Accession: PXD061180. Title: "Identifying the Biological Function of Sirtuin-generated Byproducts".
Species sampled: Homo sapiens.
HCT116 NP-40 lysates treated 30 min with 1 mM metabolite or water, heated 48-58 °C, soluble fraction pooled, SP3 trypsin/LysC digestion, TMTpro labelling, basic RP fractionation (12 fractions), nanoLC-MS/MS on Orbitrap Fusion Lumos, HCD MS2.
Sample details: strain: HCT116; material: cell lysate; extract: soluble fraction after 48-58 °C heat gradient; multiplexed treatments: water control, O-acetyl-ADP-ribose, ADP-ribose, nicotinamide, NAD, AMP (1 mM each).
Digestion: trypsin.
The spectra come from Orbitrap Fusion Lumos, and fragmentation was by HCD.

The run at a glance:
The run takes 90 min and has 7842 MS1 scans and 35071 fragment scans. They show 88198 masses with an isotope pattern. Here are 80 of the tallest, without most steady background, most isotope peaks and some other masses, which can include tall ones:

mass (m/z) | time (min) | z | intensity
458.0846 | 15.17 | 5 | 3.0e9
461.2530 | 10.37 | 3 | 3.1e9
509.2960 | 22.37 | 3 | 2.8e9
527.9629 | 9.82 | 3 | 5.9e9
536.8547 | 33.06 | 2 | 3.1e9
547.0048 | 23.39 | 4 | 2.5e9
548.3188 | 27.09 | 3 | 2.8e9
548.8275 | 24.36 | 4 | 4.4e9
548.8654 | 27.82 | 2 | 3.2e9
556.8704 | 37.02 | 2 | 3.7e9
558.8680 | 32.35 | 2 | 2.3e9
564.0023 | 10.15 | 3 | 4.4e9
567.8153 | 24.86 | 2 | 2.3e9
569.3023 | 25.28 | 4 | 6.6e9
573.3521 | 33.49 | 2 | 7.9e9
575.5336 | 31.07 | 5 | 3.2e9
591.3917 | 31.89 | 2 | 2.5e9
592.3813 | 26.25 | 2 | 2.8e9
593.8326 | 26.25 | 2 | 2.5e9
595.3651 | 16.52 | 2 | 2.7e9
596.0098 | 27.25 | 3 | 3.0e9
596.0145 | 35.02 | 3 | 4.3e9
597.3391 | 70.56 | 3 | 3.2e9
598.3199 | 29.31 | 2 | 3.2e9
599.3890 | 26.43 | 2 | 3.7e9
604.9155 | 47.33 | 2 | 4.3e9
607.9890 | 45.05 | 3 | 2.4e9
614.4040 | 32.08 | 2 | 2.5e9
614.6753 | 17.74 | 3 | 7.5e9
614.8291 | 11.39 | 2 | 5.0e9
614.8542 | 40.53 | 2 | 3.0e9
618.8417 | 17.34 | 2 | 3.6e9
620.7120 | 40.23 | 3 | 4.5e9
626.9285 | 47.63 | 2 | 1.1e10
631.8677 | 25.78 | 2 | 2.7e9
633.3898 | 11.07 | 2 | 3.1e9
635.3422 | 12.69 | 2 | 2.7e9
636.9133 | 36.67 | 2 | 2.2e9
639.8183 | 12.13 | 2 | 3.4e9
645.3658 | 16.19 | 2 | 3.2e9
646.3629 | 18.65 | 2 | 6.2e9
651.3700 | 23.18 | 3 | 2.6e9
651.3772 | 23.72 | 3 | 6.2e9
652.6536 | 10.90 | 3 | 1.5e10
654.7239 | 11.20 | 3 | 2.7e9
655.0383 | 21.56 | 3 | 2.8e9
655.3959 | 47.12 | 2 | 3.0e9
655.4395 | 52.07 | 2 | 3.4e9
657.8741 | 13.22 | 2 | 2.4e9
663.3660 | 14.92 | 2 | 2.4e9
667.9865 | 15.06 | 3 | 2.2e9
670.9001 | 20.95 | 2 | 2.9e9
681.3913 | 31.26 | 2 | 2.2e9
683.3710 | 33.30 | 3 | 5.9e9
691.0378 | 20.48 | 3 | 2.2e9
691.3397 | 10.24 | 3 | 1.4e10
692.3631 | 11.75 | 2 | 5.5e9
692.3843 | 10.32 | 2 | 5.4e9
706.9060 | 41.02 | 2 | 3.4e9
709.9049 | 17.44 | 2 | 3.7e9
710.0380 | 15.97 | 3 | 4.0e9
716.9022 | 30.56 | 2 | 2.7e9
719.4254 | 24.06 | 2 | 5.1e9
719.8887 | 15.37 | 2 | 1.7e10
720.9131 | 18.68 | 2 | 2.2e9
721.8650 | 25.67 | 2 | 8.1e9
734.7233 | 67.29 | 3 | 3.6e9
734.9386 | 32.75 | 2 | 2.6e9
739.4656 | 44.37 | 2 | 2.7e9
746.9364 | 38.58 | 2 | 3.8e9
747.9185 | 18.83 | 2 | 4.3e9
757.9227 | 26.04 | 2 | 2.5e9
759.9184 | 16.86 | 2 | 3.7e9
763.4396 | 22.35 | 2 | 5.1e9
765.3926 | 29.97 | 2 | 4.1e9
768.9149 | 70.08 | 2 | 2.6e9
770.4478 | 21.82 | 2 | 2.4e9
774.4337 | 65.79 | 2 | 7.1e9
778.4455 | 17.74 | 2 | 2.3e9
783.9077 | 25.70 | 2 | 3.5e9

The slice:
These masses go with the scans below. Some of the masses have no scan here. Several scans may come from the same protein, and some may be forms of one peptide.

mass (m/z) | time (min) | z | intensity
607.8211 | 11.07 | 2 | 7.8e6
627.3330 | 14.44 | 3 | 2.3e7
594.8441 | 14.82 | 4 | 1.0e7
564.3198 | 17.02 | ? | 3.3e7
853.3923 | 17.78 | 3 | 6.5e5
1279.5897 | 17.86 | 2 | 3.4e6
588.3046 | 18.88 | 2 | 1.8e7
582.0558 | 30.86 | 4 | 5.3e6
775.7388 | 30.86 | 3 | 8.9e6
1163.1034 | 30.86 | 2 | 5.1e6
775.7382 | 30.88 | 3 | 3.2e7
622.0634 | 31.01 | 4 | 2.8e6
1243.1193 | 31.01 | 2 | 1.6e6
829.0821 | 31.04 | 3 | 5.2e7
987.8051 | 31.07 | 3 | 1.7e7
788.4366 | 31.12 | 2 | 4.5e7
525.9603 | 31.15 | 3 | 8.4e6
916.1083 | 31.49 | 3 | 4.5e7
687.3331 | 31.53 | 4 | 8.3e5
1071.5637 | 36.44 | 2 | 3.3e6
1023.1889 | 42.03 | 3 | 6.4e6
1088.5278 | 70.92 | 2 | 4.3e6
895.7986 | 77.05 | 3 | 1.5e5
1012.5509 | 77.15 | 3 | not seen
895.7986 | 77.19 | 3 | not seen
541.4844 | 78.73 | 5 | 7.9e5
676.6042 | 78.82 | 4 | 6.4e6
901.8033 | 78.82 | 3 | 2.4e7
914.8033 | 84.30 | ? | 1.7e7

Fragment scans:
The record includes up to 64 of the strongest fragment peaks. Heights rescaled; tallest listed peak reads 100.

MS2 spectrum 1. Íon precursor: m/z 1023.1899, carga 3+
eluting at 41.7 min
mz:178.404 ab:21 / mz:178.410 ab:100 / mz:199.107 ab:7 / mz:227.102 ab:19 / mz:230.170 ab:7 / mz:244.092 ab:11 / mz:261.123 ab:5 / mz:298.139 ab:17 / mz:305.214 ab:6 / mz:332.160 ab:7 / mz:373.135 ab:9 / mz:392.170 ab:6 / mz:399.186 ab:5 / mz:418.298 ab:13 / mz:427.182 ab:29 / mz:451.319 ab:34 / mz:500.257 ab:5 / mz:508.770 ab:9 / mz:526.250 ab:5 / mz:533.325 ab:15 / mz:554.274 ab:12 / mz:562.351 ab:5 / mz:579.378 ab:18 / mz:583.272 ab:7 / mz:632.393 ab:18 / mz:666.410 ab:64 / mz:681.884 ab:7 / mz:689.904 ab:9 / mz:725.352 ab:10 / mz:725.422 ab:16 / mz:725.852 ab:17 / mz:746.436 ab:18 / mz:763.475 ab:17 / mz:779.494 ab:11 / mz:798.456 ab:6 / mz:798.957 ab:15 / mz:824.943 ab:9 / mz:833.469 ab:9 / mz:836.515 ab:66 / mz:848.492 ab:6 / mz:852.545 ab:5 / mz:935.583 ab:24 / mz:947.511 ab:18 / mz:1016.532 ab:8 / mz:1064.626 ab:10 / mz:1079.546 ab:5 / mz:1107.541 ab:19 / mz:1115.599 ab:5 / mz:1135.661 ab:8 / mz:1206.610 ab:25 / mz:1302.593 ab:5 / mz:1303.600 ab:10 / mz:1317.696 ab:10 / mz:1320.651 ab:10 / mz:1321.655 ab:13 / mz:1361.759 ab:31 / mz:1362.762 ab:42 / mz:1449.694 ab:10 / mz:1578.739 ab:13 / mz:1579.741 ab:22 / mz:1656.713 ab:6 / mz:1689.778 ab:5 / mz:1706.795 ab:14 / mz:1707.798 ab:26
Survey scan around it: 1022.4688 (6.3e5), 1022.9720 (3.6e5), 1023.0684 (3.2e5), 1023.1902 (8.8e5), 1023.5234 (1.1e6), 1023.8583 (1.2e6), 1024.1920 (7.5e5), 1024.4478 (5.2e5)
Fragment matches: y1 451.32; y2 579.38; y3 666.41; y4 779.49; y5 836.52; y6 935.58; y7 1064.63; y8 1135.66; y10 1361.76; b1 418.30; b2 533.33; b3 632.39; b4 746.44; b5 833.47; b6 947.51; b7 1107.54; b8 1206.61; b9 1320.65; b10 1449.69; b11 1578.74; b12 1706.80; y2-NH3 562.35; b12-NH3 1689.78; a7 1079.55; int. PE-CO 199.11; int. PE 227.10; int. NE 244.09; int. PEA 298.14; int. NEE 373.14; int. PEAE 427.18; int. PEAEV 526.25; int. PEAEVG 583.27; cleaved tag 305.21; b9 isotope 1321.66; y10 isotope 1362.76; b11 isotope 1579.74; b12 isotope 1707.80
Proposed sequence: (+304.21)-LDVNSNC(+57.02)VNEEQPEAEVGISQK(+304.21)
How sure: 99%
Lower-ranked matches: none found
Source protein: Ankyrin repeat and MYND domain-containing protein 2 (ANKMY2, Q8IV38)

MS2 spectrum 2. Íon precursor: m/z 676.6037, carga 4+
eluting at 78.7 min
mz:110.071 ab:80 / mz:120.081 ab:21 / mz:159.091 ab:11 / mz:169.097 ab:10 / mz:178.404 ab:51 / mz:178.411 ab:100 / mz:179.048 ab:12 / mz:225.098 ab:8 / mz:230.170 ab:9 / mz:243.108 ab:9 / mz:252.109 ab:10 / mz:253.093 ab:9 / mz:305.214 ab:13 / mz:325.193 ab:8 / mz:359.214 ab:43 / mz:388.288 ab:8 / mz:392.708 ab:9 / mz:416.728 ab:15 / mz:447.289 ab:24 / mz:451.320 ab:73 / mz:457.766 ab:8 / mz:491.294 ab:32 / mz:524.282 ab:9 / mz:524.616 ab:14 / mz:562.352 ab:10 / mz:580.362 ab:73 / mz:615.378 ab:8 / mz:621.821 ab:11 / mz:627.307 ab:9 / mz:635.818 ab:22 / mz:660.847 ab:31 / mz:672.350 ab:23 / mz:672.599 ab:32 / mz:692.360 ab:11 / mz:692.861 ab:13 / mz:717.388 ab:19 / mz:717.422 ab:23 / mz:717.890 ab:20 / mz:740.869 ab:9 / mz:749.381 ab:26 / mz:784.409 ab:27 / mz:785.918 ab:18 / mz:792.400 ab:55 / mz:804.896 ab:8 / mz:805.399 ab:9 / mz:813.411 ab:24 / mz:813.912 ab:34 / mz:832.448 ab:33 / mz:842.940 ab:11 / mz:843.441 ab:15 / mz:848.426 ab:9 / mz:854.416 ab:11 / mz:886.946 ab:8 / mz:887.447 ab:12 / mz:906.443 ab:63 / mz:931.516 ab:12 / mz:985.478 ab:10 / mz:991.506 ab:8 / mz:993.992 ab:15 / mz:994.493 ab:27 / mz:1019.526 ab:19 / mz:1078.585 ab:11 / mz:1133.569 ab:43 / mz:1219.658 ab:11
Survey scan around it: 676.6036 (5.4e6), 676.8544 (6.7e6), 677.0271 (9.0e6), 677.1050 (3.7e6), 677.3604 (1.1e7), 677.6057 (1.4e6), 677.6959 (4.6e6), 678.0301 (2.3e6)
Fragment matches: y1 451.32; y2 580.36; y3 717.42; y3++ 359.21; y4 832.45; y4++ 416.73; y5 931.52; y6 1078.59; y8++ 660.85; y9++ 717.39; y10++ 785.92; y10+++ 524.28; y11++ 842.94; b1 491.29; b3 792.40; b4 906.44; b5 1019.53; b6 1133.57; b7++ 635.82; b8++ 692.36; b9++ 749.38; b10++ 813.41; b11++ 886.95; b13++ 993.99; y2-H2O 562.35; b7-NH3++ 627.31; b9-NH3++ 740.87; b10-NH3++ 804.90; b13-NH3++ 985.48; precursor-NH3++++ 672.35; int. DH-CO 225.10; int. NQ 243.11; int. NH 252.11; int. DH 253.09; imm H 110.07; imm F 120.08; imm W 159.09; cleaved tag 305.21; y10+++ isotope 524.62; precursor-NH3++++ isotope 672.60; b8++ isotope 692.86; y9++ isotope 717.89; b10-NH3++ isotope 805.40; b10++ isotope 813.91; y11++ isotope 843.44; b11++ isotope 887.45; b13++ isotope 994.49
Proposed sequence: (+304.21)-WWDNLNHLNQFVDHEK(+304.21)
How sure: 99%
Lower-ranked matches: none found
Source protein: Isopentenyl-diphosphate Delta-isomerase 1 (IDI1, Q13907)

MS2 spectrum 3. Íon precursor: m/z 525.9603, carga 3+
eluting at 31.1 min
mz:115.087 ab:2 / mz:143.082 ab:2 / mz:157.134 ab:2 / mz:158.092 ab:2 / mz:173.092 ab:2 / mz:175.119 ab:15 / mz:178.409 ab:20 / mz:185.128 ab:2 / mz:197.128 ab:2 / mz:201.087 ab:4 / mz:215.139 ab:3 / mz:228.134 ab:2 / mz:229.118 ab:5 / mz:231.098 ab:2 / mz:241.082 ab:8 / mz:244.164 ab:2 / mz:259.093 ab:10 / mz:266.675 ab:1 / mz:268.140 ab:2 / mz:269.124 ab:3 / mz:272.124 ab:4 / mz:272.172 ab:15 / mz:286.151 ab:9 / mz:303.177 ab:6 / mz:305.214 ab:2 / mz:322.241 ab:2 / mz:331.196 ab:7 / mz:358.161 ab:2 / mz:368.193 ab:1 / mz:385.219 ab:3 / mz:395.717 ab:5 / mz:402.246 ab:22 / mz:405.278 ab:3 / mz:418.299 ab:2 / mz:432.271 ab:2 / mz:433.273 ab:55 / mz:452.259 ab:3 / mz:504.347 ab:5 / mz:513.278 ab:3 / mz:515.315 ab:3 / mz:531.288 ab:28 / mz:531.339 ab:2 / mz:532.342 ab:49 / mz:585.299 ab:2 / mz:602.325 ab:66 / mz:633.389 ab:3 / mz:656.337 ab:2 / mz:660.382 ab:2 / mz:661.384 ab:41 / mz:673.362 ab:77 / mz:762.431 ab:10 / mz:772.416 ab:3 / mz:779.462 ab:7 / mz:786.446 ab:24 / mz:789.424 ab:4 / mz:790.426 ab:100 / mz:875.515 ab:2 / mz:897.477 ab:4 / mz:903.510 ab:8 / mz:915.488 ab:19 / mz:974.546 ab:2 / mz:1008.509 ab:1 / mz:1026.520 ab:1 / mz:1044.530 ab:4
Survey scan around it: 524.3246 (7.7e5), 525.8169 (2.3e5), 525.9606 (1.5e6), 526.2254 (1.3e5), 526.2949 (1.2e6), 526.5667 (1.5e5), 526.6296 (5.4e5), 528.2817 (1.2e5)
Fragment matches: y1 175.12; y2 303.18; y3 402.25; y4 531.29; y5 602.33; y6 673.36; y7 786.45; y8 915.49; y9 1044.53; b1 433.27; b2 532.34; b3 661.38; b4 790.43; b5 903.51; b6 974.55; y1-NH3 158.09; y2-NH3 286.15; y3-NH3 385.22; y4-H2O 513.28; y5-NH3 585.30; y6-NH3 656.34; y8-H2O 897.48; y9-H2O 1026.52; b2-NH3 515.32; b4-H2O 772.42; a1 405.28; a2 504.35; a3 633.39; a4 762.43; a5 875.52; int. AA-CO 115.09; int. AA 143.08; int. LA-CO 157.13; int. AE-CO 173.09; int. LA 185.13; int. AE 201.09; int. VQ 228.13; int. VE 229.12; int. EE-CO 231.10; int. EE-H2O 241.08; int. EE 259.09; int. AAE 272.12; int. VEE 358.16; cleaved tag 305.21
Proposed sequence: (+304.21)-QVEELAAEVQR
How sure: 99%
Lower-ranked matches: none found
Source protein: Protein HEXIM2 (HEXIM2, Q96MH2)

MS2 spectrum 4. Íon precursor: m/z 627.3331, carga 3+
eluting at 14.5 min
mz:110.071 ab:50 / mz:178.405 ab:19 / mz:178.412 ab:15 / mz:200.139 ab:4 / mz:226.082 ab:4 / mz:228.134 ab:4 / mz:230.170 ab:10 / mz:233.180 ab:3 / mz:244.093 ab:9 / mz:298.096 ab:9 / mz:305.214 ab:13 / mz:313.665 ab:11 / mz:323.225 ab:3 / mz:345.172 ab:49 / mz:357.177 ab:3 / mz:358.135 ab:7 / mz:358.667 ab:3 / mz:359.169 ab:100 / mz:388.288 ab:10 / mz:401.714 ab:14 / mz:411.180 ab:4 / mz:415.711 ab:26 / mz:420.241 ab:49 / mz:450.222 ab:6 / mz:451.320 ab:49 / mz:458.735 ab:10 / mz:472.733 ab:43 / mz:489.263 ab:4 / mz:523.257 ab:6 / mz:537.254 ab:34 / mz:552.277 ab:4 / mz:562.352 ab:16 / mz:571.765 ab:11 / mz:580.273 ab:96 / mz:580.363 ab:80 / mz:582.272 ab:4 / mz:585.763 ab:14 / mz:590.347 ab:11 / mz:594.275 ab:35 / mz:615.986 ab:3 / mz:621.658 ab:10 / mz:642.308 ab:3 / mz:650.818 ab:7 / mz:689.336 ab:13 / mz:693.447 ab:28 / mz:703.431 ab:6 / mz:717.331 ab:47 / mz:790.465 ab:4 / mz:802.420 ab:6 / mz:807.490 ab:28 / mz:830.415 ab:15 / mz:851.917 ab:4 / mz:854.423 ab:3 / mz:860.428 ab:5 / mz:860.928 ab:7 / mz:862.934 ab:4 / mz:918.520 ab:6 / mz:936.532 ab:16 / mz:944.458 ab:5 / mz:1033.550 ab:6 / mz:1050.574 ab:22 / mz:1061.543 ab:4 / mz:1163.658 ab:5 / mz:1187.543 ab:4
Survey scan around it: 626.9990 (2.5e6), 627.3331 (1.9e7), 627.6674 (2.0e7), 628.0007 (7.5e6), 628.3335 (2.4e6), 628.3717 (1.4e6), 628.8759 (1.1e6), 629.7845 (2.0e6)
Fragment matches: y1 451.32; y2 580.36; y3 693.45; y4 807.49; y5 936.53; y6 1050.57; y7 1163.66; b1 420.24; b2 580.27; b3 717.33; b3++ 359.17; b4 830.42; b4++ 415.71; b5 944.46; b5++ 472.73; b6++ 537.25; b7 1187.54; b7++ 594.28; b8++ 650.82; y2-H2O 562.35; y4-NH3 790.47; y5-H2O 918.52; y6-NH3 1033.55; b7-NH3++ 585.76; b8-NH3++ 642.31; a2 552.28; a3 689.34; a4 802.42; precursor-NH3+++ 621.66; int. LN-CO 200.14; int. NE-H2O 226.08; int. LN 228.13; int. NE 244.09; int. C(+57.02)H 298.10; int. LNE 357.18; int. NEN 358.14; int. C(+57.02)HL 411.18; imm H 110.07; cleaved tag 305.21
Proposed sequence: (+304.21)-N(+0.98)C(+57.02)HLNENIEK(+304.21)
How sure: 99%
Lower-ranked matches: none found
Source protein: Isopentenyl-diphosphate Delta-isomerase 1 (IDI1, Q13907) (or a close relative)

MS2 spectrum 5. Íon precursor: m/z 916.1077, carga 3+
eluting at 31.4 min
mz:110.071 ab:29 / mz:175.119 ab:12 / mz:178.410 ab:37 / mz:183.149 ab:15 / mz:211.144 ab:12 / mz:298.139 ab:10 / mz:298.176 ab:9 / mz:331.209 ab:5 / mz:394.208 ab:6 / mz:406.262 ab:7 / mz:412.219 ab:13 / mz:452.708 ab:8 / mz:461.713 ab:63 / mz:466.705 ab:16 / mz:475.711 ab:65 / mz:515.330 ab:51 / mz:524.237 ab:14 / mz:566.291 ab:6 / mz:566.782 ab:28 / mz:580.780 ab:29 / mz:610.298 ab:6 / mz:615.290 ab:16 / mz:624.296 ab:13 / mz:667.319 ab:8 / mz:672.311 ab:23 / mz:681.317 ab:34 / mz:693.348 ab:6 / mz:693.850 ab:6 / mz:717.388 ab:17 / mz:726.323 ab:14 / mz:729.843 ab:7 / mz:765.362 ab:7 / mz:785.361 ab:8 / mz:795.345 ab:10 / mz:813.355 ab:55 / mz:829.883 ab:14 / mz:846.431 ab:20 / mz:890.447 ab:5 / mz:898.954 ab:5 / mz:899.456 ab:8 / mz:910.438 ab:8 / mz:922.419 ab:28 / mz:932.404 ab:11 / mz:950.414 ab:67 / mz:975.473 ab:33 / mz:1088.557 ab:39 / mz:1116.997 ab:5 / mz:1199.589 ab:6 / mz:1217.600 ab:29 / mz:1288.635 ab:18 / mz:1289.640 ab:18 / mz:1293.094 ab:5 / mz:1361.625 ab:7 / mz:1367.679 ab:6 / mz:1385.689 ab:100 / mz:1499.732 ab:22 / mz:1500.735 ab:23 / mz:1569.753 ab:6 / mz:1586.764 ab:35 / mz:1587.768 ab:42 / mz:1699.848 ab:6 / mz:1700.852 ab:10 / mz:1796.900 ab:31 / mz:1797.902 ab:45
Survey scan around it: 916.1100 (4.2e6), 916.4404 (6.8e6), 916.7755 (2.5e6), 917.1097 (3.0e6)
Fragment matches: y1 175.12; y3 331.21; y5 515.33; y7 717.39; y8 846.43; y9 975.47; y10 1088.56; y11 1217.60; y12 1288.64; y13 1385.69; y13++ 693.35; y14 1499.73; y15 1586.76; y16 1699.85; y17 1796.90; y17++ 898.95; b1 406.26; b2 566.29; b3 726.32; b4 813.36; b5 950.41; b5++ 475.71; b6++ 524.24; b7++ 580.78; b8++ 624.30; b9 1361.63; b9++ 681.32; b10++ 729.84; b11++ 765.36; b12++ 829.88; y11-H2O 1199.59; y13-H2O 1367.68; y17-NH3++ 890.45; b4-H2O 795.35; b5-H2O 932.40; b5-H2O++ 466.71; b8-H2O++ 615.29; b9-H2O++ 672.31; a4 785.36; a5 922.42; precursor-NH3+++ 910.44; int. PL-CO 183.15; int. PL 211.14; int. PAE 298.14; int. PLS 298.18; int. PLSN 412.22; imm H 110.07; y13++ isotope 693.85; y17++ isotope 899.46; y12 isotope 1289.64; y14 isotope 1500.74; y15 isotope 1587.77; y16 isotope 1700.85; y17 isotope 1797.90
Proposed sequence: (+304.21)-TC(+57.02)C(+57.02)SHPLSNPAELEESDALGVR
How sure: 99%
Lower-ranked matches: none found
Source protein: Isopentenyl-diphosphate Delta-isomerase 1 (IDI1, Q13907)

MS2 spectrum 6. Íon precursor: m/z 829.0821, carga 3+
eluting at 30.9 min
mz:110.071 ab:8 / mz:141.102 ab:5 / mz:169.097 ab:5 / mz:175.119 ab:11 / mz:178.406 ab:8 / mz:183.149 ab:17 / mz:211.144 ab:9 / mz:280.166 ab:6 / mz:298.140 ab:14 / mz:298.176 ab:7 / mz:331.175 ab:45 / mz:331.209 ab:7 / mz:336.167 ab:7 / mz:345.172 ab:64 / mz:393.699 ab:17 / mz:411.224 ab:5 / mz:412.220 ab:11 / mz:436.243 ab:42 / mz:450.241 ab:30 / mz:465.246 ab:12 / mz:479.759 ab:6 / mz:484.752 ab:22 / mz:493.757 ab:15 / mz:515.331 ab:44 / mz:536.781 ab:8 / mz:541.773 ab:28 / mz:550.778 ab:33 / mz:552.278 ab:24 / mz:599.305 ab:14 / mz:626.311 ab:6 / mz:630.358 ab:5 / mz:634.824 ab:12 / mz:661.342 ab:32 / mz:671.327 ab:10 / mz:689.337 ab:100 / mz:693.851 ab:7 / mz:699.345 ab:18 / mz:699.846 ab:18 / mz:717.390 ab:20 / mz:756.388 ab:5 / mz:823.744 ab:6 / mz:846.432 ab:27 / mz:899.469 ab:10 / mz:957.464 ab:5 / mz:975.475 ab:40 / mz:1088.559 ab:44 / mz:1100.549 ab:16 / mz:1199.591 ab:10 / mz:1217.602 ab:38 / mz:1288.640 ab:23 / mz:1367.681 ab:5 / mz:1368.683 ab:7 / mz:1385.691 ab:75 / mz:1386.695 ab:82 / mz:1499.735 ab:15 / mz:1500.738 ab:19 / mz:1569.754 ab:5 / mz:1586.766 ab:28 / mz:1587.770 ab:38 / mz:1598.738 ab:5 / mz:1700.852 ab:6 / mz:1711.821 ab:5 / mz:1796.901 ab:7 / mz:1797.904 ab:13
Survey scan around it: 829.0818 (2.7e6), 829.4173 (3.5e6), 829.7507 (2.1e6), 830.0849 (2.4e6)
Against scan 5, the neutral mass is about 261.08 Da lighter. Shared peaks include that scan's y9, y10, y11, y12, y13, y14, y15 and y17. Shifted by that mass, divided by the ion's charge: that scan's b3 to 465.25 (b1 here), b4 to 552.28 (b2 here), b5 to 689.34 (b3 here), b5++ to 345.17 (b3++ here), b6++ to 393.70 (b4++ here).
Fragment matches: y1 175.12; y3 331.21; y5 515.33; y6 630.36; y7 717.39; y8 846.43; y9 975.48; y10 1088.56; y11 1217.60; y12 1288.64; y13 1385.69; y14 1499.74; y15 1586.77; y17 1796.90; b1 465.25; b2 552.28; b3 689.34; b3++ 345.17; b4++ 393.70; b5 899.47; b5++ 450.24; b6++ 493.76; b7 1100.55; b7++ 550.78; b8++ 599.31; b9++ 634.82; b10++ 699.35; y9-H2O 957.46; y11-H2O 1199.59; y13-H2O 1367.68; y15-NH3 1569.75; b3-H2O 671.33; b3-H2O++ 336.17; b6-H2O++ 484.75; b7-H2O++ 541.77; b9-NH3++ 626.31; a3 661.34; int. PA-CO 141.10; int. PA 169.10; int. PL-CO 183.15; int. PL 211.14; int. PLS-H2O 280.17; int. PAE 298.14; int. PLS 298.18; int. PAEL 411.22; int. PLSN 412.22; imm H 110.07; b10++ isotope 699.85; y13-H2O isotope 1368.68; y13 isotope 1386.70; y14 isotope 1500.74; y15 isotope 1587.77; y17 isotope 1797.90
Proposed sequence: (+304.21)-C(+57.02)SHPLSNPAELEESDALGVR
How sure: 99%
Lower-ranked matches: none found
Source protein: Isopentenyl-diphosphate Delta-isomerase 1 (IDI1, Q13907)

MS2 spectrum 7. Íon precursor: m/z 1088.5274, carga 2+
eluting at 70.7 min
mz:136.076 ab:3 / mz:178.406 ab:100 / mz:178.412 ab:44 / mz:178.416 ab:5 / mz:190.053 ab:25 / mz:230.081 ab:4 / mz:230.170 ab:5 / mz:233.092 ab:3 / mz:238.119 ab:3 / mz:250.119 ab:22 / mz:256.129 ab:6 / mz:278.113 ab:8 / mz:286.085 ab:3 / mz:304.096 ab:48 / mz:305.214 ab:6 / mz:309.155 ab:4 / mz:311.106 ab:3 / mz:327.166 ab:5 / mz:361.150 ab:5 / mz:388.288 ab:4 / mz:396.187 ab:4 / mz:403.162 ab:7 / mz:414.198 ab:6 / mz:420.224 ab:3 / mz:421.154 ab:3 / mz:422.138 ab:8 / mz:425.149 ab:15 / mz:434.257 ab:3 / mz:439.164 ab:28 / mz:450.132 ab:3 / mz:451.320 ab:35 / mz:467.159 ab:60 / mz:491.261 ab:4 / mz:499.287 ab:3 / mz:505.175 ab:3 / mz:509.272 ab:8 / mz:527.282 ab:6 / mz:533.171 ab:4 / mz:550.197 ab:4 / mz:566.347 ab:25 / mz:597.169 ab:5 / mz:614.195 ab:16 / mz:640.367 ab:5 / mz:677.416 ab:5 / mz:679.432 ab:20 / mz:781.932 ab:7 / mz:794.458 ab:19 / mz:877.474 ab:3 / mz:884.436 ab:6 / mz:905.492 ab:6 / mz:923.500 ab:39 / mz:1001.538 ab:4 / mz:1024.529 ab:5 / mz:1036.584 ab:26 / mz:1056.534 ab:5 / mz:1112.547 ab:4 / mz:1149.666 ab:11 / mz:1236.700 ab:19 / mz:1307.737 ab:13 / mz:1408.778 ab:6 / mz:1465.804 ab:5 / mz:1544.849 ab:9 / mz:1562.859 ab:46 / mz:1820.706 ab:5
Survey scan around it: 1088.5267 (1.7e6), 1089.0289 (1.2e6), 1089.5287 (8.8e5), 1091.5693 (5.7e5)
Fragment matches: y1 451.32; y2 566.35; y3 679.43; y4 794.46; y5 923.50; y6 1036.58; y7 1149.67; y8 1236.70; y9 1307.74; y10 1408.78; y11 1465.80; y12 1562.86; y12++ 781.93; b1 190.05; b2 304.10; b3 467.16; b4 614.20; y5-H2O 905.49; y12-H2O 1544.85; b2-H2O 286.09; b3-CH4SO 403.16; b3-NH3 450.13; b4-CH4SO 550.20; b4-NH3 597.17; a3 439.16; precursor-CH4SO++ 1056.53; int. PGT-H2O 238.12; int. NY-CO 250.12; int. PGT 256.13; int. NY 278.11; int. YM(+15.99) 311.11; int. PGTA 327.17; int. PGTAS 414.20; int. NYM(+15.99) 425.15; int. PGTASL 527.28; imm Y 136.08; cleaved tag 305.21
Proposed sequence: (+42.01)-M(+15.99)NYM(+15.99)PGTASLIEDIDK(+304.21)
How sure: 99%
Lower-ranked matches: none found
Source protein: U6 snRNA-associated Sm-like protein LSm1 (LSM1, O15116)

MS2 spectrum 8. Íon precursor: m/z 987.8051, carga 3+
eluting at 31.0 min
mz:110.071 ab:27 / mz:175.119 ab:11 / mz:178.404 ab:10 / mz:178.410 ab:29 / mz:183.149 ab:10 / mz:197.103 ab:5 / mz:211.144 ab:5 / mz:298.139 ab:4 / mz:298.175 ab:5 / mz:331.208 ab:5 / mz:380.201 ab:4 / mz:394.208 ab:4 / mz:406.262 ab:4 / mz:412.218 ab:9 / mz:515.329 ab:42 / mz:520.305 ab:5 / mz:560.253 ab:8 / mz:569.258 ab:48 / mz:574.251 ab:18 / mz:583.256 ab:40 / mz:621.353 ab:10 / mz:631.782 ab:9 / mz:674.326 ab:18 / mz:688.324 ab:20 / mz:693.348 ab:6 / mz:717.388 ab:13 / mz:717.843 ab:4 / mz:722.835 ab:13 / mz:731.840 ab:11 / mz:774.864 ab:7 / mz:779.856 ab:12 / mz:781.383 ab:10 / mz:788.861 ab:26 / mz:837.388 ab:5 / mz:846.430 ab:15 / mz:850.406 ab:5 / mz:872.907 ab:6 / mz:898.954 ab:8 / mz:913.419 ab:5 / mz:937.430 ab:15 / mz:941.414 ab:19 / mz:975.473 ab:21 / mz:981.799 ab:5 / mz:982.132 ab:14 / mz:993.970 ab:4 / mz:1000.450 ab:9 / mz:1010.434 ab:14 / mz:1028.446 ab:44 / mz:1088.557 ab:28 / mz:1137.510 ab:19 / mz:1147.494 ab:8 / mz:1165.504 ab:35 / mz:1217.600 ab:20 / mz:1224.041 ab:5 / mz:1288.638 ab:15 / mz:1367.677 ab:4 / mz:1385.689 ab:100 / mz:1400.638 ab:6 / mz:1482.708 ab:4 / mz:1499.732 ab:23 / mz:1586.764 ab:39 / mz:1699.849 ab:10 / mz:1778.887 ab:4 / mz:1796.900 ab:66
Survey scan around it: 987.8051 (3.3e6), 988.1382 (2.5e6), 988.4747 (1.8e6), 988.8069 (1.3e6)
Against scan 5, this peptide measures about 215.09 Da heavier. Shared peaks include scan 5's y12, y13, y13++, y14, y15, y16, y17 and y17++. Shifted by that mass, divided by the ion's charge: that scan's b2 to 781.38 (b4 here), b3 to 941.41 (b5 here), b4 to 1028.45 (b6 here), b5 to 1165.50 (b7 here), b5++ to 583.26 (b7++ here).
Fragment matches: y1 175.12; y3 331.21; y5 515.33; y7 717.39; y8 846.43; y9 975.47; y10 1088.56; y11 1217.60; y12 1288.64; y13 1385.69; y13++ 693.35; y14 1499.73; y15 1586.76; y16 1699.85; y17 1796.90; y17++ 898.95; b1 406.26; b2 520.31; b3 621.35; b4 781.38; b5 941.41; b6 1028.45; b7 1165.50; b7++ 583.26; b8++ 631.78; b9++ 688.32; b10++ 731.84; b11++ 788.86; b12++ 837.39; b13++ 872.91; b14++ 937.43; b15++ 993.97; b19++ 1224.04; y13-H2O 1367.68; y14-NH3 1482.71; y17-H2O 1778.89; b6-H2O 1010.43; b7-H2O 1147.49; b7-H2O++ 574.25; b10-H2O++ 722.84; b11-H2O++ 779.86; a5 913.42; a6 1000.45; a7 1137.51; precursor-H2O+++ 981.80; precursor-NH3+++ 982.13; int. PL-CO 183.15; int. PL 211.14; int. PAE 298.14; int. PLS 298.18; int. PLSN 412.22; imm H 110.07
Proposed sequence: (+304.21)-TNTC(+57.02)C(+57.02)SHPLSNPAELEESDALGVR
How sure: 99%
Lower-ranked matches: none found
Source protein: Isopentenyl-diphosphate Delta-isomerase 1 (IDI1, Q13907)

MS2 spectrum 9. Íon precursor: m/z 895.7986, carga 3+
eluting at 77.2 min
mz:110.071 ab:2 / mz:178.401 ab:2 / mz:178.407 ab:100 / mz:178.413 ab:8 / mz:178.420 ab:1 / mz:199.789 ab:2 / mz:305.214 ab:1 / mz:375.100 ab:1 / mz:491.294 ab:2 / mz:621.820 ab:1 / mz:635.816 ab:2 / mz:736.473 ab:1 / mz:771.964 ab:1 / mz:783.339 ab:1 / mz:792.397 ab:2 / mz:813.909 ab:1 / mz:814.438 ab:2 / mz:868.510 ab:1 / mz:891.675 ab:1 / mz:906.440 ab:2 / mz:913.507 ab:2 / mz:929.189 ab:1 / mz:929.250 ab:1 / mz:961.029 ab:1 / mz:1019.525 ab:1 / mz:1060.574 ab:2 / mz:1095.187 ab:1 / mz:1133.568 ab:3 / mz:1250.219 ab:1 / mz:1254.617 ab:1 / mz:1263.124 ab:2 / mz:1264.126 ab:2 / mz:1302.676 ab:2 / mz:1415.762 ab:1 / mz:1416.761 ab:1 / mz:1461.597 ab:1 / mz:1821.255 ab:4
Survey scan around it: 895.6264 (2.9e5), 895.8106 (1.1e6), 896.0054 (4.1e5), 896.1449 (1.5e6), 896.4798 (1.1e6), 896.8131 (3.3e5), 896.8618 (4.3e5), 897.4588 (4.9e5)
Fragment matches: y4 814.44; y5 913.51; y6 1060.57; y8 1302.68; y9 1415.76; b1 491.29; b3 792.40; b4 906.44; b5 1019.53; b6 1133.57; b7++ 635.82; imm H 110.07; cleaved tag 305.21; y9 isotope 1416.76
Proposed sequence: (+304.21)-WWDNLNHLNQFVD(-18.01)HEK(+304.21)
How sure: 25%
Lower-ranked matches: (+304.21)-WWDNLNHLNQFVDHE(-18.01)K(+304.21) (prob. 15%)
Source protein: Isopentenyl-diphosphate Delta-isomerase 1 (IDI1, Q13907), if the peptide is right

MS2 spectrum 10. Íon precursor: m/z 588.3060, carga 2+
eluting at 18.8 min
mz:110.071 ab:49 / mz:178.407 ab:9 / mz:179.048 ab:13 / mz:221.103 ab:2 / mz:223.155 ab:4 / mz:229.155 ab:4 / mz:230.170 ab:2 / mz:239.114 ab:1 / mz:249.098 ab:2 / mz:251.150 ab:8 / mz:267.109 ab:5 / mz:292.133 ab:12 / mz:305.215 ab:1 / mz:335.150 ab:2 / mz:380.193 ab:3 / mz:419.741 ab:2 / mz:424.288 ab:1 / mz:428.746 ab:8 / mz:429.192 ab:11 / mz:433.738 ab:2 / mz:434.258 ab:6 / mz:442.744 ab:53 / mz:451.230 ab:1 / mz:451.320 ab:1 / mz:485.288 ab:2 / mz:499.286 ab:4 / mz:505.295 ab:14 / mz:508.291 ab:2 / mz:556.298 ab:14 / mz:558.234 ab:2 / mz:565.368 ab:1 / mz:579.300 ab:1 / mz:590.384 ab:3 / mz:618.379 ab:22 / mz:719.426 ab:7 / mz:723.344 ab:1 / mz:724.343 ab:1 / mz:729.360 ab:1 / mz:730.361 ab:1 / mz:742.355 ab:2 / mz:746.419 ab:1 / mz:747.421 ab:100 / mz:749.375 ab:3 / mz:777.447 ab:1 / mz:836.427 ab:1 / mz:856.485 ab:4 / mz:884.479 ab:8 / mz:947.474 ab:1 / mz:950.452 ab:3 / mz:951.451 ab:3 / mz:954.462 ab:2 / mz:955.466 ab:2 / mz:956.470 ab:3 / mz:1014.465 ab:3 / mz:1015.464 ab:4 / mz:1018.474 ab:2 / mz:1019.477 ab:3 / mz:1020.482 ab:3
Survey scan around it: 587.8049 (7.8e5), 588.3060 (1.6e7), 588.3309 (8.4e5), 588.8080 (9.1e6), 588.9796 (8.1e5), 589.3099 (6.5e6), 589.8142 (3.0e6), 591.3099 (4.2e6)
Fragment matches: y1 179.05; y2 292.13; y3 429.19; y4 558.23; y6 742.36; b1 434.26; b2 505.30; b3 618.38; b4 747.42; b5 884.48; b5++ 442.74; b6++ 499.29; y6-H2O 724.34; b5-H2O++ 433.74; a3 590.38; a4 719.43; a5 856.49; precursor-H2O++ 579.30; int. HL-CO 223.16; int. EH-CO 239.11; int. EH-H2O 249.10; int. HL 251.15; int. EH 267.11; int. LEH 380.19; int. ALEH 451.23; imm H 110.07; cleaved tag 305.22
Proposed sequence: (+304.21)-EALEHLC(+57.02)
How sure: 98%
Lower-ranked matches: none found
Source protein: N-alpha-acetyltransferase 15, NatA auxiliary subunit (NAA15, Q9BXJ9)

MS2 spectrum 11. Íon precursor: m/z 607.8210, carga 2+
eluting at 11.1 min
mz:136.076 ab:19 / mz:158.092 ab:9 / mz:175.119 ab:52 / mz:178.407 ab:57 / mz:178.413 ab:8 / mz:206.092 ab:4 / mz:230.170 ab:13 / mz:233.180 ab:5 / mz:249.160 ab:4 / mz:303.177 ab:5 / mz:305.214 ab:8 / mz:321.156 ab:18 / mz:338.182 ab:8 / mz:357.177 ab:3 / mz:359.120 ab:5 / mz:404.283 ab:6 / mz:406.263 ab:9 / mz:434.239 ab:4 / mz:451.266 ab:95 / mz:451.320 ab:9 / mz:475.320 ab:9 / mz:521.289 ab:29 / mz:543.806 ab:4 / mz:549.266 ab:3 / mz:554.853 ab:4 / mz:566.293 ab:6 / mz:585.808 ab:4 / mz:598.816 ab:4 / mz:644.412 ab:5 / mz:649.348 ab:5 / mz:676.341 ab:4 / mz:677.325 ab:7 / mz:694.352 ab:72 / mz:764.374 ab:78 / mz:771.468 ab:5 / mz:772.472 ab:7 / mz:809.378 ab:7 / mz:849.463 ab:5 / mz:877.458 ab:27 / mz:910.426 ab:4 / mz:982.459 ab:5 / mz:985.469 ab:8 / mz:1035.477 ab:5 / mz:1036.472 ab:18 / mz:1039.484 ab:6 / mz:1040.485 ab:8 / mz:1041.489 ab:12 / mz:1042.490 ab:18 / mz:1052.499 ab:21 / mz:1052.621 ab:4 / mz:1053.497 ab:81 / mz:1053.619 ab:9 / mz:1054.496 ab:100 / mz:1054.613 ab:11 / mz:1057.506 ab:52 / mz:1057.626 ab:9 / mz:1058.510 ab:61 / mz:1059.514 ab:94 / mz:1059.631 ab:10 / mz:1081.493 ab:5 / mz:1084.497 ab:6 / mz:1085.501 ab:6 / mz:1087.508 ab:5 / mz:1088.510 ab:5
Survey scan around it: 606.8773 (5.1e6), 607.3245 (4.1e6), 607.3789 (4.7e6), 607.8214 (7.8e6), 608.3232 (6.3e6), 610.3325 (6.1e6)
Fragment matches: y1 175.12; y2 338.18; y3 451.27; y4 566.29; y5 694.35; y6 809.38; b1 406.26; b2 521.29; b3 649.35; b4 764.37; b5 877.46; y1-NH3 158.09; y2-NH3 321.16; y3-NH3 434.24; y4-NH3 549.27; y5-H2O 676.34; y5-NH3 677.33; a5 849.46; precursor-H2O++ 598.82; int. QDL 357.18; int. DQD 359.12; imm Y 136.08; cleaved tag 305.21
Proposed sequence: (+304.21)-TDQDLYR
How sure: 99%
Lower-ranked matches: none found
Source protein: Receptor-type tyrosine-protein phosphatase kappa (PTPRK, Q15262)

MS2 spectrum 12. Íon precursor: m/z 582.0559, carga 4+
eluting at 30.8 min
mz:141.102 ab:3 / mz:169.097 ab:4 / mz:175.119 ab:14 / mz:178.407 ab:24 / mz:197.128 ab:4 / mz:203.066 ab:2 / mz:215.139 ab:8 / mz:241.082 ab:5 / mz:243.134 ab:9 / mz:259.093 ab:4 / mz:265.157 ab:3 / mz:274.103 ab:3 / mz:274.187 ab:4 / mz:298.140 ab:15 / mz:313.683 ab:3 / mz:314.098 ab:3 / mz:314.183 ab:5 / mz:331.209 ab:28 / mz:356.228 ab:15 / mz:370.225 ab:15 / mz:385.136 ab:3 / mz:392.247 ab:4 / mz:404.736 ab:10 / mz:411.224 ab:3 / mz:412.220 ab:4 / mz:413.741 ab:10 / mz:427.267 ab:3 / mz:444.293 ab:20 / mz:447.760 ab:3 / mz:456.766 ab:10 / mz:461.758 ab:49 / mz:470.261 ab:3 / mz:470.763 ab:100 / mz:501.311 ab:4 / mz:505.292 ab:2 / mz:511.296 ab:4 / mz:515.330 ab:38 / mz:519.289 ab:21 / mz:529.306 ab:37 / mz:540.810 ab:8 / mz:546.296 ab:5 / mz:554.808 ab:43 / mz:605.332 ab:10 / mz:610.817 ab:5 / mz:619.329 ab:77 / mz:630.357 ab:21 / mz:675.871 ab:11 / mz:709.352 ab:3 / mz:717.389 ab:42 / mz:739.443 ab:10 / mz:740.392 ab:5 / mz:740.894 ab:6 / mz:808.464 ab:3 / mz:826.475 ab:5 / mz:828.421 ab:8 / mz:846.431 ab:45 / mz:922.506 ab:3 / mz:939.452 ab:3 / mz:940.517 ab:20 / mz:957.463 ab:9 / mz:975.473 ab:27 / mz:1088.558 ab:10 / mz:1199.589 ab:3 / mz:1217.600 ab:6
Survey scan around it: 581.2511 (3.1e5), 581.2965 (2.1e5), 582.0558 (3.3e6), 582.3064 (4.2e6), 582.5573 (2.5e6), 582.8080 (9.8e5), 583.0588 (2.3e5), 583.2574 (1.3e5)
Against scan 6, the neutral mass is about 160.03 Da lighter. The peaks in common include that scan's y3, y5, y6, y7, y8, y9, y10 and y11. Shifted by that mass, divided by the ion's charge: that scan's b2 to 392.25 (b1 here), b3 to 529.31 (b2 here), b3++ to 265.16 (b2++ here), b4++ to 313.68 (b3++ here), b5 to 739.44 (b4 here).
Fragment matches: y1 175.12; y2 274.19; y3 331.21; y4 444.29; y5 515.33; y6 630.36; y7 717.39; y8 846.43; y9 975.47; y10 1088.56; y11 1217.60; b1 392.25; b2 529.31; b2++ 265.16; b3++ 313.68; b4 739.44; b4++ 370.23; b5 826.48; b5++ 413.74; b6 940.52; b6++ 470.76; b7++ 519.29; b8++ 554.81; b9++ 619.33; b10++ 675.87; b11++ 740.39; y3-NH3 314.18; y4-NH3 427.27; y8-H2O 828.42; y9-H2O 957.46; y11-H2O 1199.59; b2-H2O 511.30; b5-H2O 808.46; b5-H2O++ 404.74; b6-H2O 922.51; b6-H2O++ 461.76; b8-NH3++ 546.30; b9-NH3++ 610.82; a2 501.31; int. PA-CO 141.10; int. PA 169.10; int. SD 203.07; int. EL-CO 215.14; int. EE-H2O 241.08; int. EL 243.13; int. EE 259.09; int. SDA 274.10; int. PAE 298.14; int. PAEL 411.22; int. PLSN 412.22; b11++ isotope 740.89
Proposed sequence: (+304.21)-SHPLSNPAELEESDALGVR
How sure: 99%
Lower-ranked matches: none found
Source protein: Isopentenyl-diphosphate Delta-isomerase 1 (IDI1, Q13907)

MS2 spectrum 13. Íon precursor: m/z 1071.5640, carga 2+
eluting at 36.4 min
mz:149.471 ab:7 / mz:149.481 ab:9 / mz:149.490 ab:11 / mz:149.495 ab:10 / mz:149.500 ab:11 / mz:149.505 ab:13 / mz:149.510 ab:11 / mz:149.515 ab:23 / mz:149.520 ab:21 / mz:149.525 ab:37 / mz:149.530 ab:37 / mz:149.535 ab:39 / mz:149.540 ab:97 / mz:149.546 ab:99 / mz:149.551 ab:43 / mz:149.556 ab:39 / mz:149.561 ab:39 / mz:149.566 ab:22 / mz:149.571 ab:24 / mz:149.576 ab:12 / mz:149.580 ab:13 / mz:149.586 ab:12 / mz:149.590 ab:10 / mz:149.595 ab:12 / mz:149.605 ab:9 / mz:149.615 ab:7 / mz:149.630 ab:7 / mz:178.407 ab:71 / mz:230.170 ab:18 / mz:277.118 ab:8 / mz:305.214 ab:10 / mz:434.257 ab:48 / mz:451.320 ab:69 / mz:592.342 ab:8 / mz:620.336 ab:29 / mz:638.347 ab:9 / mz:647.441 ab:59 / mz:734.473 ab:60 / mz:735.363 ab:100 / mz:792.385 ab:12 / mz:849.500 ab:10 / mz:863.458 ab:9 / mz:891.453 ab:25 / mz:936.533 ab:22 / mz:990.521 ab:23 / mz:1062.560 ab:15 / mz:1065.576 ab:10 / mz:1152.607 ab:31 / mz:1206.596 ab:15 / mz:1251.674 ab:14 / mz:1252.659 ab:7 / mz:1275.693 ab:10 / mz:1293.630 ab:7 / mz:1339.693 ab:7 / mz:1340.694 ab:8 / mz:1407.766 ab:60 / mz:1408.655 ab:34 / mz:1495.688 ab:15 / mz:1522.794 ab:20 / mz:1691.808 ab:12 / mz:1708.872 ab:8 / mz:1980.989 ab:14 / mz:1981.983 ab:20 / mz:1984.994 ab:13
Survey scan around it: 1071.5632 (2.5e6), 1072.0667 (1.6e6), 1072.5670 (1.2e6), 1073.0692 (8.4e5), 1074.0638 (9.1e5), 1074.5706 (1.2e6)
Fragment matches: y1 451.32; y3 647.44; y4 734.47; y5 849.50; y6 936.53; y7 1065.58; y8 1152.61; y9 1251.67; y11 1407.77; y12 1522.79; y13 1708.87; b1 434.26; b2 620.34; b3 735.36; b4 792.39; b5 891.45; b6 990.52; b8 1206.60; b9 1293.63; b10 1408.66; b11 1495.69; b13 1691.81; a2 592.34; a5 863.46; precursor-H2O++ 1062.56; cleaved tag 305.21
Proposed sequence: (+304.21)-EWN(+0.98)GVVSESDSPVK(+304.21)
How sure: 99%
Lower-ranked matches: none found
Source protein: DNA ligase 1 (LIG1, P18858)

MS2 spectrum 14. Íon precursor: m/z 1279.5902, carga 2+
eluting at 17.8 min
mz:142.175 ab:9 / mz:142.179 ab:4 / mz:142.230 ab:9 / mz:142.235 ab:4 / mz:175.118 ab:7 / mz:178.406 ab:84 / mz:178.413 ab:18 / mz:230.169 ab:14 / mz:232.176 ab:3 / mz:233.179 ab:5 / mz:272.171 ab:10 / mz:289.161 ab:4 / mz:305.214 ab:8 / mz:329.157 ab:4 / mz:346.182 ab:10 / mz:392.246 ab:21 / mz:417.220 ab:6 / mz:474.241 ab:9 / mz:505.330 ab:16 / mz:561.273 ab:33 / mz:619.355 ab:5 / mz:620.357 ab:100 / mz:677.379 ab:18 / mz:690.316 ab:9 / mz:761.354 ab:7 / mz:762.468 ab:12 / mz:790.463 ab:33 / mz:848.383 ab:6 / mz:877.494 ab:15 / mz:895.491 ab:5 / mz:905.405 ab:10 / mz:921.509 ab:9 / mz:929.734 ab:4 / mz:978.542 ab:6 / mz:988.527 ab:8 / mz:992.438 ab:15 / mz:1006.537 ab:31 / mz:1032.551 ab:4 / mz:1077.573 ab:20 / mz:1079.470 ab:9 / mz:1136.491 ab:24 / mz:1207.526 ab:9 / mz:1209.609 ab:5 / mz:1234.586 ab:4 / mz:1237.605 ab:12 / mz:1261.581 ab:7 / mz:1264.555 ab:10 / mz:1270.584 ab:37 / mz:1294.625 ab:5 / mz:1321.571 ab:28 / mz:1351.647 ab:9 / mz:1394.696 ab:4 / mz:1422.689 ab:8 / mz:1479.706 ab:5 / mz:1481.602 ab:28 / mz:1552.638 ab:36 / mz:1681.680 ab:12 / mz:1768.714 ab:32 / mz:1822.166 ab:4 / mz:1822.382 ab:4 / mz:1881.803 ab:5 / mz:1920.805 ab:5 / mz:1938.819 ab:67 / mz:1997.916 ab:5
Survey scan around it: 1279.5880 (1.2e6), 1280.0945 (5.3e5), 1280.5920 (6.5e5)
Fragment matches: y1 175.12; y3 289.16; y4 346.18; y5 417.22; y6 474.24; y7 561.27; y8 690.32; y9 761.35; y10 848.38; y11 905.41; y12 992.44; y13 1079.47; y14 1136.49; y15 1207.53; y16 1264.56; y17 1321.57; y18 1481.60; y19 1552.64; y20 1681.68; y21 1768.71; y22 1881.80; y23 1938.82; b1 392.25; b2 505.33; b3 620.36; b4 677.38; b5 790.46; b6 877.49; b7 1006.54; b8 1077.57; b9 1237.61; b10 1294.63; b11 1351.65; b12 1422.69; b13 1479.71; b19 1997.92; y4-NH3 329.16; y23-H2O 1920.81; b7-H2O 988.53; a5 762.47; a7 978.54; a9 1209.61; a12 1394.70; precursor-H2O++ 1270.58; cleaved tag 305.21
Proposed sequence: (+304.21)-SLDGLSEAC(+57.02)GGAGSSGSAESGAGGGR
How sure: 99%
Lower-ranked matches: none found
Source protein: BLOC-1-related complex subunit 6 (BORCS6, Q96GS4)

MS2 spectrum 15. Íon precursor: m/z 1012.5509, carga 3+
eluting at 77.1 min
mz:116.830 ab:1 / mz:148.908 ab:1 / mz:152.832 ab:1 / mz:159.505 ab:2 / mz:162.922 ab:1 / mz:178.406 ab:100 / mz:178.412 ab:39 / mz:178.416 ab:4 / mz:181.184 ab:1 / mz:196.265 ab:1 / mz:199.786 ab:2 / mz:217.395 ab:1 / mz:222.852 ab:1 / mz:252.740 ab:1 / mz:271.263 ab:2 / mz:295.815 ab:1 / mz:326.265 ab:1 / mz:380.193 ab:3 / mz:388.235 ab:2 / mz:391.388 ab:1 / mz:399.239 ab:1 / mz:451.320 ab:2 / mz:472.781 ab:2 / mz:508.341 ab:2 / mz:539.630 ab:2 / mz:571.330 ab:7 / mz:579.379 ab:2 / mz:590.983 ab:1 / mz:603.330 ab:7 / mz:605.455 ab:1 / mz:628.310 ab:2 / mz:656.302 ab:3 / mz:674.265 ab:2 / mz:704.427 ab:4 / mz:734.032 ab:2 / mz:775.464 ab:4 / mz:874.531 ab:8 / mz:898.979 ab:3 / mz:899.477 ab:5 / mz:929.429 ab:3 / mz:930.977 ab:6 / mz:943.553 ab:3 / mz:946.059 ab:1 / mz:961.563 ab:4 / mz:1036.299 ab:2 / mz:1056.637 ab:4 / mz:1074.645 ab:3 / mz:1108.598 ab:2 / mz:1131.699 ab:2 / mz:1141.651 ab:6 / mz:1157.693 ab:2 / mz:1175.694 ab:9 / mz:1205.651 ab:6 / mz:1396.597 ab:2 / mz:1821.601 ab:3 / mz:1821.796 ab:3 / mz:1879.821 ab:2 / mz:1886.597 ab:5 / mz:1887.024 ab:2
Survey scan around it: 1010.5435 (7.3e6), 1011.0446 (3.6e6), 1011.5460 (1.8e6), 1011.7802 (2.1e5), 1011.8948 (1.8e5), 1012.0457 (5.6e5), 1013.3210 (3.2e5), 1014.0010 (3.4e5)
Fragment matches: y1 451.32; y2 508.34; y3 579.38; y8 1108.60; y9 1205.65; y9++ 603.33; y15++ 930.98; b4 704.43; b5 775.46; b6 874.53; b7 961.56; b8 1074.65; b9 1175.69; y5-H2O++ 388.24; y9-CH4SO 1141.65; y9-CH4SO++ 571.33; y15-CH4SO++ 898.98; b7-H2O 943.55; b8-H2O 1056.64; b9-H2O 1157.69; int. PPGQ 380.19; int. PPGQEF 656.30; y15-CH4SO++ isotope 899.48
Proposed sequence: (+304.21)-ALSQAVSLTPPGQEFPPAM(+15.99)VDAGK(+304.21)
How sure: 90%
Lower-ranked matches: none found
Source protein: DNA ligase 1 (LIG1, P18858)

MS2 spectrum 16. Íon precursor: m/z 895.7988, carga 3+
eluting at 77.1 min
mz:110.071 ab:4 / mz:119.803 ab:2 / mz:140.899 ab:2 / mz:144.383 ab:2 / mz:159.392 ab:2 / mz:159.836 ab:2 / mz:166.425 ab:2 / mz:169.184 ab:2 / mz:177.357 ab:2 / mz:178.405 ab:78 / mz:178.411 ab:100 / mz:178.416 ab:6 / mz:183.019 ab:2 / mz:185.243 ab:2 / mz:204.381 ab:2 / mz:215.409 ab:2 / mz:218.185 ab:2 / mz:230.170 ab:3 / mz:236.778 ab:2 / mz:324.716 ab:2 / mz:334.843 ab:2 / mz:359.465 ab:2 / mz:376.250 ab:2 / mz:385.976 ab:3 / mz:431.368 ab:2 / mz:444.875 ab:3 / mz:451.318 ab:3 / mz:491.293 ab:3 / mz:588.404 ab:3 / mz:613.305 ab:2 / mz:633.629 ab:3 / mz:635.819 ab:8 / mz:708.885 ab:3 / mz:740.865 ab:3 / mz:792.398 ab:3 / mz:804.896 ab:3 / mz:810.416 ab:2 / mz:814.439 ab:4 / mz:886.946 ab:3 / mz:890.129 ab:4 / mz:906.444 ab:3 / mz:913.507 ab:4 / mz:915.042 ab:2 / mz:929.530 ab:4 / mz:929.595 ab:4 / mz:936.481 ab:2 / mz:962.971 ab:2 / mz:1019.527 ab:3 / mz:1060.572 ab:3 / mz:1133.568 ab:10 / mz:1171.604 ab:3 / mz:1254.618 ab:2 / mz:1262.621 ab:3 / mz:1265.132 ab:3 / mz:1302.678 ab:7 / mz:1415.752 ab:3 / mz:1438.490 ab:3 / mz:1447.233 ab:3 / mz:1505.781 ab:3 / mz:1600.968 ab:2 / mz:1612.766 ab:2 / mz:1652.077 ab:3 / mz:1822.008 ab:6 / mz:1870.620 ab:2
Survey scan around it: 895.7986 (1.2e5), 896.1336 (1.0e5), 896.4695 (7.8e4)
Compared with scan 2, the neutral mass is about 18.01 Da lighter. The peaks in common include that scan's b1, b3, b4, b5, b6, b7++, b11++ and y1. Moved by the same mass: scan 2's y4 to 814.44, y5 to 913.51, y6 to 1060.57.
Fragment matches: y1 451.32; y4 814.44; y5 913.51; y6 1060.57; y8 1302.68; y9 1415.75; b1 491.29; b3 792.40; b4 906.44; b5 1019.53; b6 1133.57; b7++ 635.82; b11++ 886.95; b12++ 936.48; y7-NH3 1171.60; b9-NH3++ 740.87; b10-NH3++ 804.90; precursor-NH3+++ 890.13; imm H 110.07
Proposed sequence: (+304.21)-WWDNLNHLNQFVD(-18.01)HEK(+304.21)
How sure: 60%
Lower-ranked matches: (+304.21)-WWDNLNHLNQFVDHE(-18.01)K(+304.21) (prob. 30%)
Source protein: Isopentenyl-diphosphate Delta-isomerase 1 (IDI1, Q13907)

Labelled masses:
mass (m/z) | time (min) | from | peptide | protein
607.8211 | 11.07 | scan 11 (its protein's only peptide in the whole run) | (+304.21)-TDQDLYR | PTPRK (rests on one peptide)
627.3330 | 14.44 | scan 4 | (+304.21)-N(+0.98)C(+57.02)HLNENIEK(+304.21) | IDI1 (or a close relative)
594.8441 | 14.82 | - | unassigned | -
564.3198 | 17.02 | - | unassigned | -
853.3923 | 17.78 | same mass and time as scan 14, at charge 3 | (+304.21)-SLDGLSEAC(+57.02)GGAGSSGSAESGAGGGR | BORCS6
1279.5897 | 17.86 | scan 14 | (+304.21)-SLDGLSEAC(+57.02)GGAGSSGSAESGAGGGR | BORCS6
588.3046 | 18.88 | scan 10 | (+304.21)-EALEHLC(+57.02) | NAA15
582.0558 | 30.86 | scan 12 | (+304.21)-SHPLSNPAELEESDALGVR | IDI1
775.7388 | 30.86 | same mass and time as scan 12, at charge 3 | (+304.21)-SHPLSNPAELEESDALGVR | IDI1
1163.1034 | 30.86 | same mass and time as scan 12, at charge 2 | (+304.21)-SHPLSNPAELEESDALGVR | IDI1
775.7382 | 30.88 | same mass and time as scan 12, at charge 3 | (+304.21)-SHPLSNPAELEESDALGVR | IDI1
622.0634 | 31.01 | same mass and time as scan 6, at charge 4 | (+304.21)-C(+57.02)SHPLSNPAELEESDALGVR | IDI1
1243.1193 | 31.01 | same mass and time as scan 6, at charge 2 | (+304.21)-C(+57.02)SHPLSNPAELEESDALGVR | IDI1
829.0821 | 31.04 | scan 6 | (+304.21)-C(+57.02)SHPLSNPAELEESDALGVR | IDI1
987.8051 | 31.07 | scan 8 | (+304.21)-TNTC(+57.02)C(+57.02)SHPLSNPAELEESDALGVR | IDI1
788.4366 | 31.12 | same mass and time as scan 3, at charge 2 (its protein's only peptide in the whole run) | (+304.21)-QVEELAAEVQR | HEXIM2 (rests on one peptide)
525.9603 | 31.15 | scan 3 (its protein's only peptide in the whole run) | (+304.21)-QVEELAAEVQR | HEXIM2 (rests on one peptide)
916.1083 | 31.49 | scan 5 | (+304.21)-TC(+57.02)C(+57.02)SHPLSNPAELEESDALGVR | IDI1
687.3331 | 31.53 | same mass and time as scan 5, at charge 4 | (+304.21)-TC(+57.02)C(+57.02)SHPLSNPAELEESDALGVR | IDI1
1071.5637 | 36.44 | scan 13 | (+304.21)-EWN(+0.98)GVVSESDSPVK(+304.21) | LIG1
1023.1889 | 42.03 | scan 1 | (+304.21)-LDVNSNC(+57.02)VNEEQPEAEVGISQK(+304.21) | ANKMY2
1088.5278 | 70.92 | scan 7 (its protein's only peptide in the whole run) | (+42.01)-M(+15.99)NYM(+15.99)PGTASLIEDIDK(+304.21) | LSM1 (rests on one peptide)
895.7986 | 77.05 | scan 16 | (+304.21)-WWDNLNHLNQFVD(-18.01)HEK(+304.21) (site uncertain) | IDI1
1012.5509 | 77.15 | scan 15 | (+304.21)-ALSQAVSLTPPGQEFPPAM(+15.99)VDAGK(+304.21) | LIG1
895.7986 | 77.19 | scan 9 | (+304.21)-WWDNLNHLNQFVD(-18.01)HEK(+304.21) (only a guess) | IDI1, if the peptide is right
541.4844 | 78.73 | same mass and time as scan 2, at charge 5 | (+304.21)-WWDNLNHLNQFVDHEK(+304.21) | IDI1
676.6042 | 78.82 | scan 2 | (+304.21)-WWDNLNHLNQFVDHEK(+304.21) | IDI1
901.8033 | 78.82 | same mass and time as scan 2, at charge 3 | (+304.21)-WWDNLNHLNQFVDHEK(+304.21) | IDI1
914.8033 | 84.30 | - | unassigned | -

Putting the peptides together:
- Scans 2, 4, 5, 6, 8, 12 and 16: 6 peptides of Isopentenyl-diphosphate Delta-isomerase 1 (IDI1, Q13907). These scans cover residues 38-47, 82-105 and 208-223 of its 227 residues. 1 of the peptides could also come from a close relative. Scan 9 may belong here too.
- Scans 13 and 15: 2 peptides of DNA ligase 1 (LIG1, P18858). These scans cover residues 41-54 and 462-485 of its 919 residues.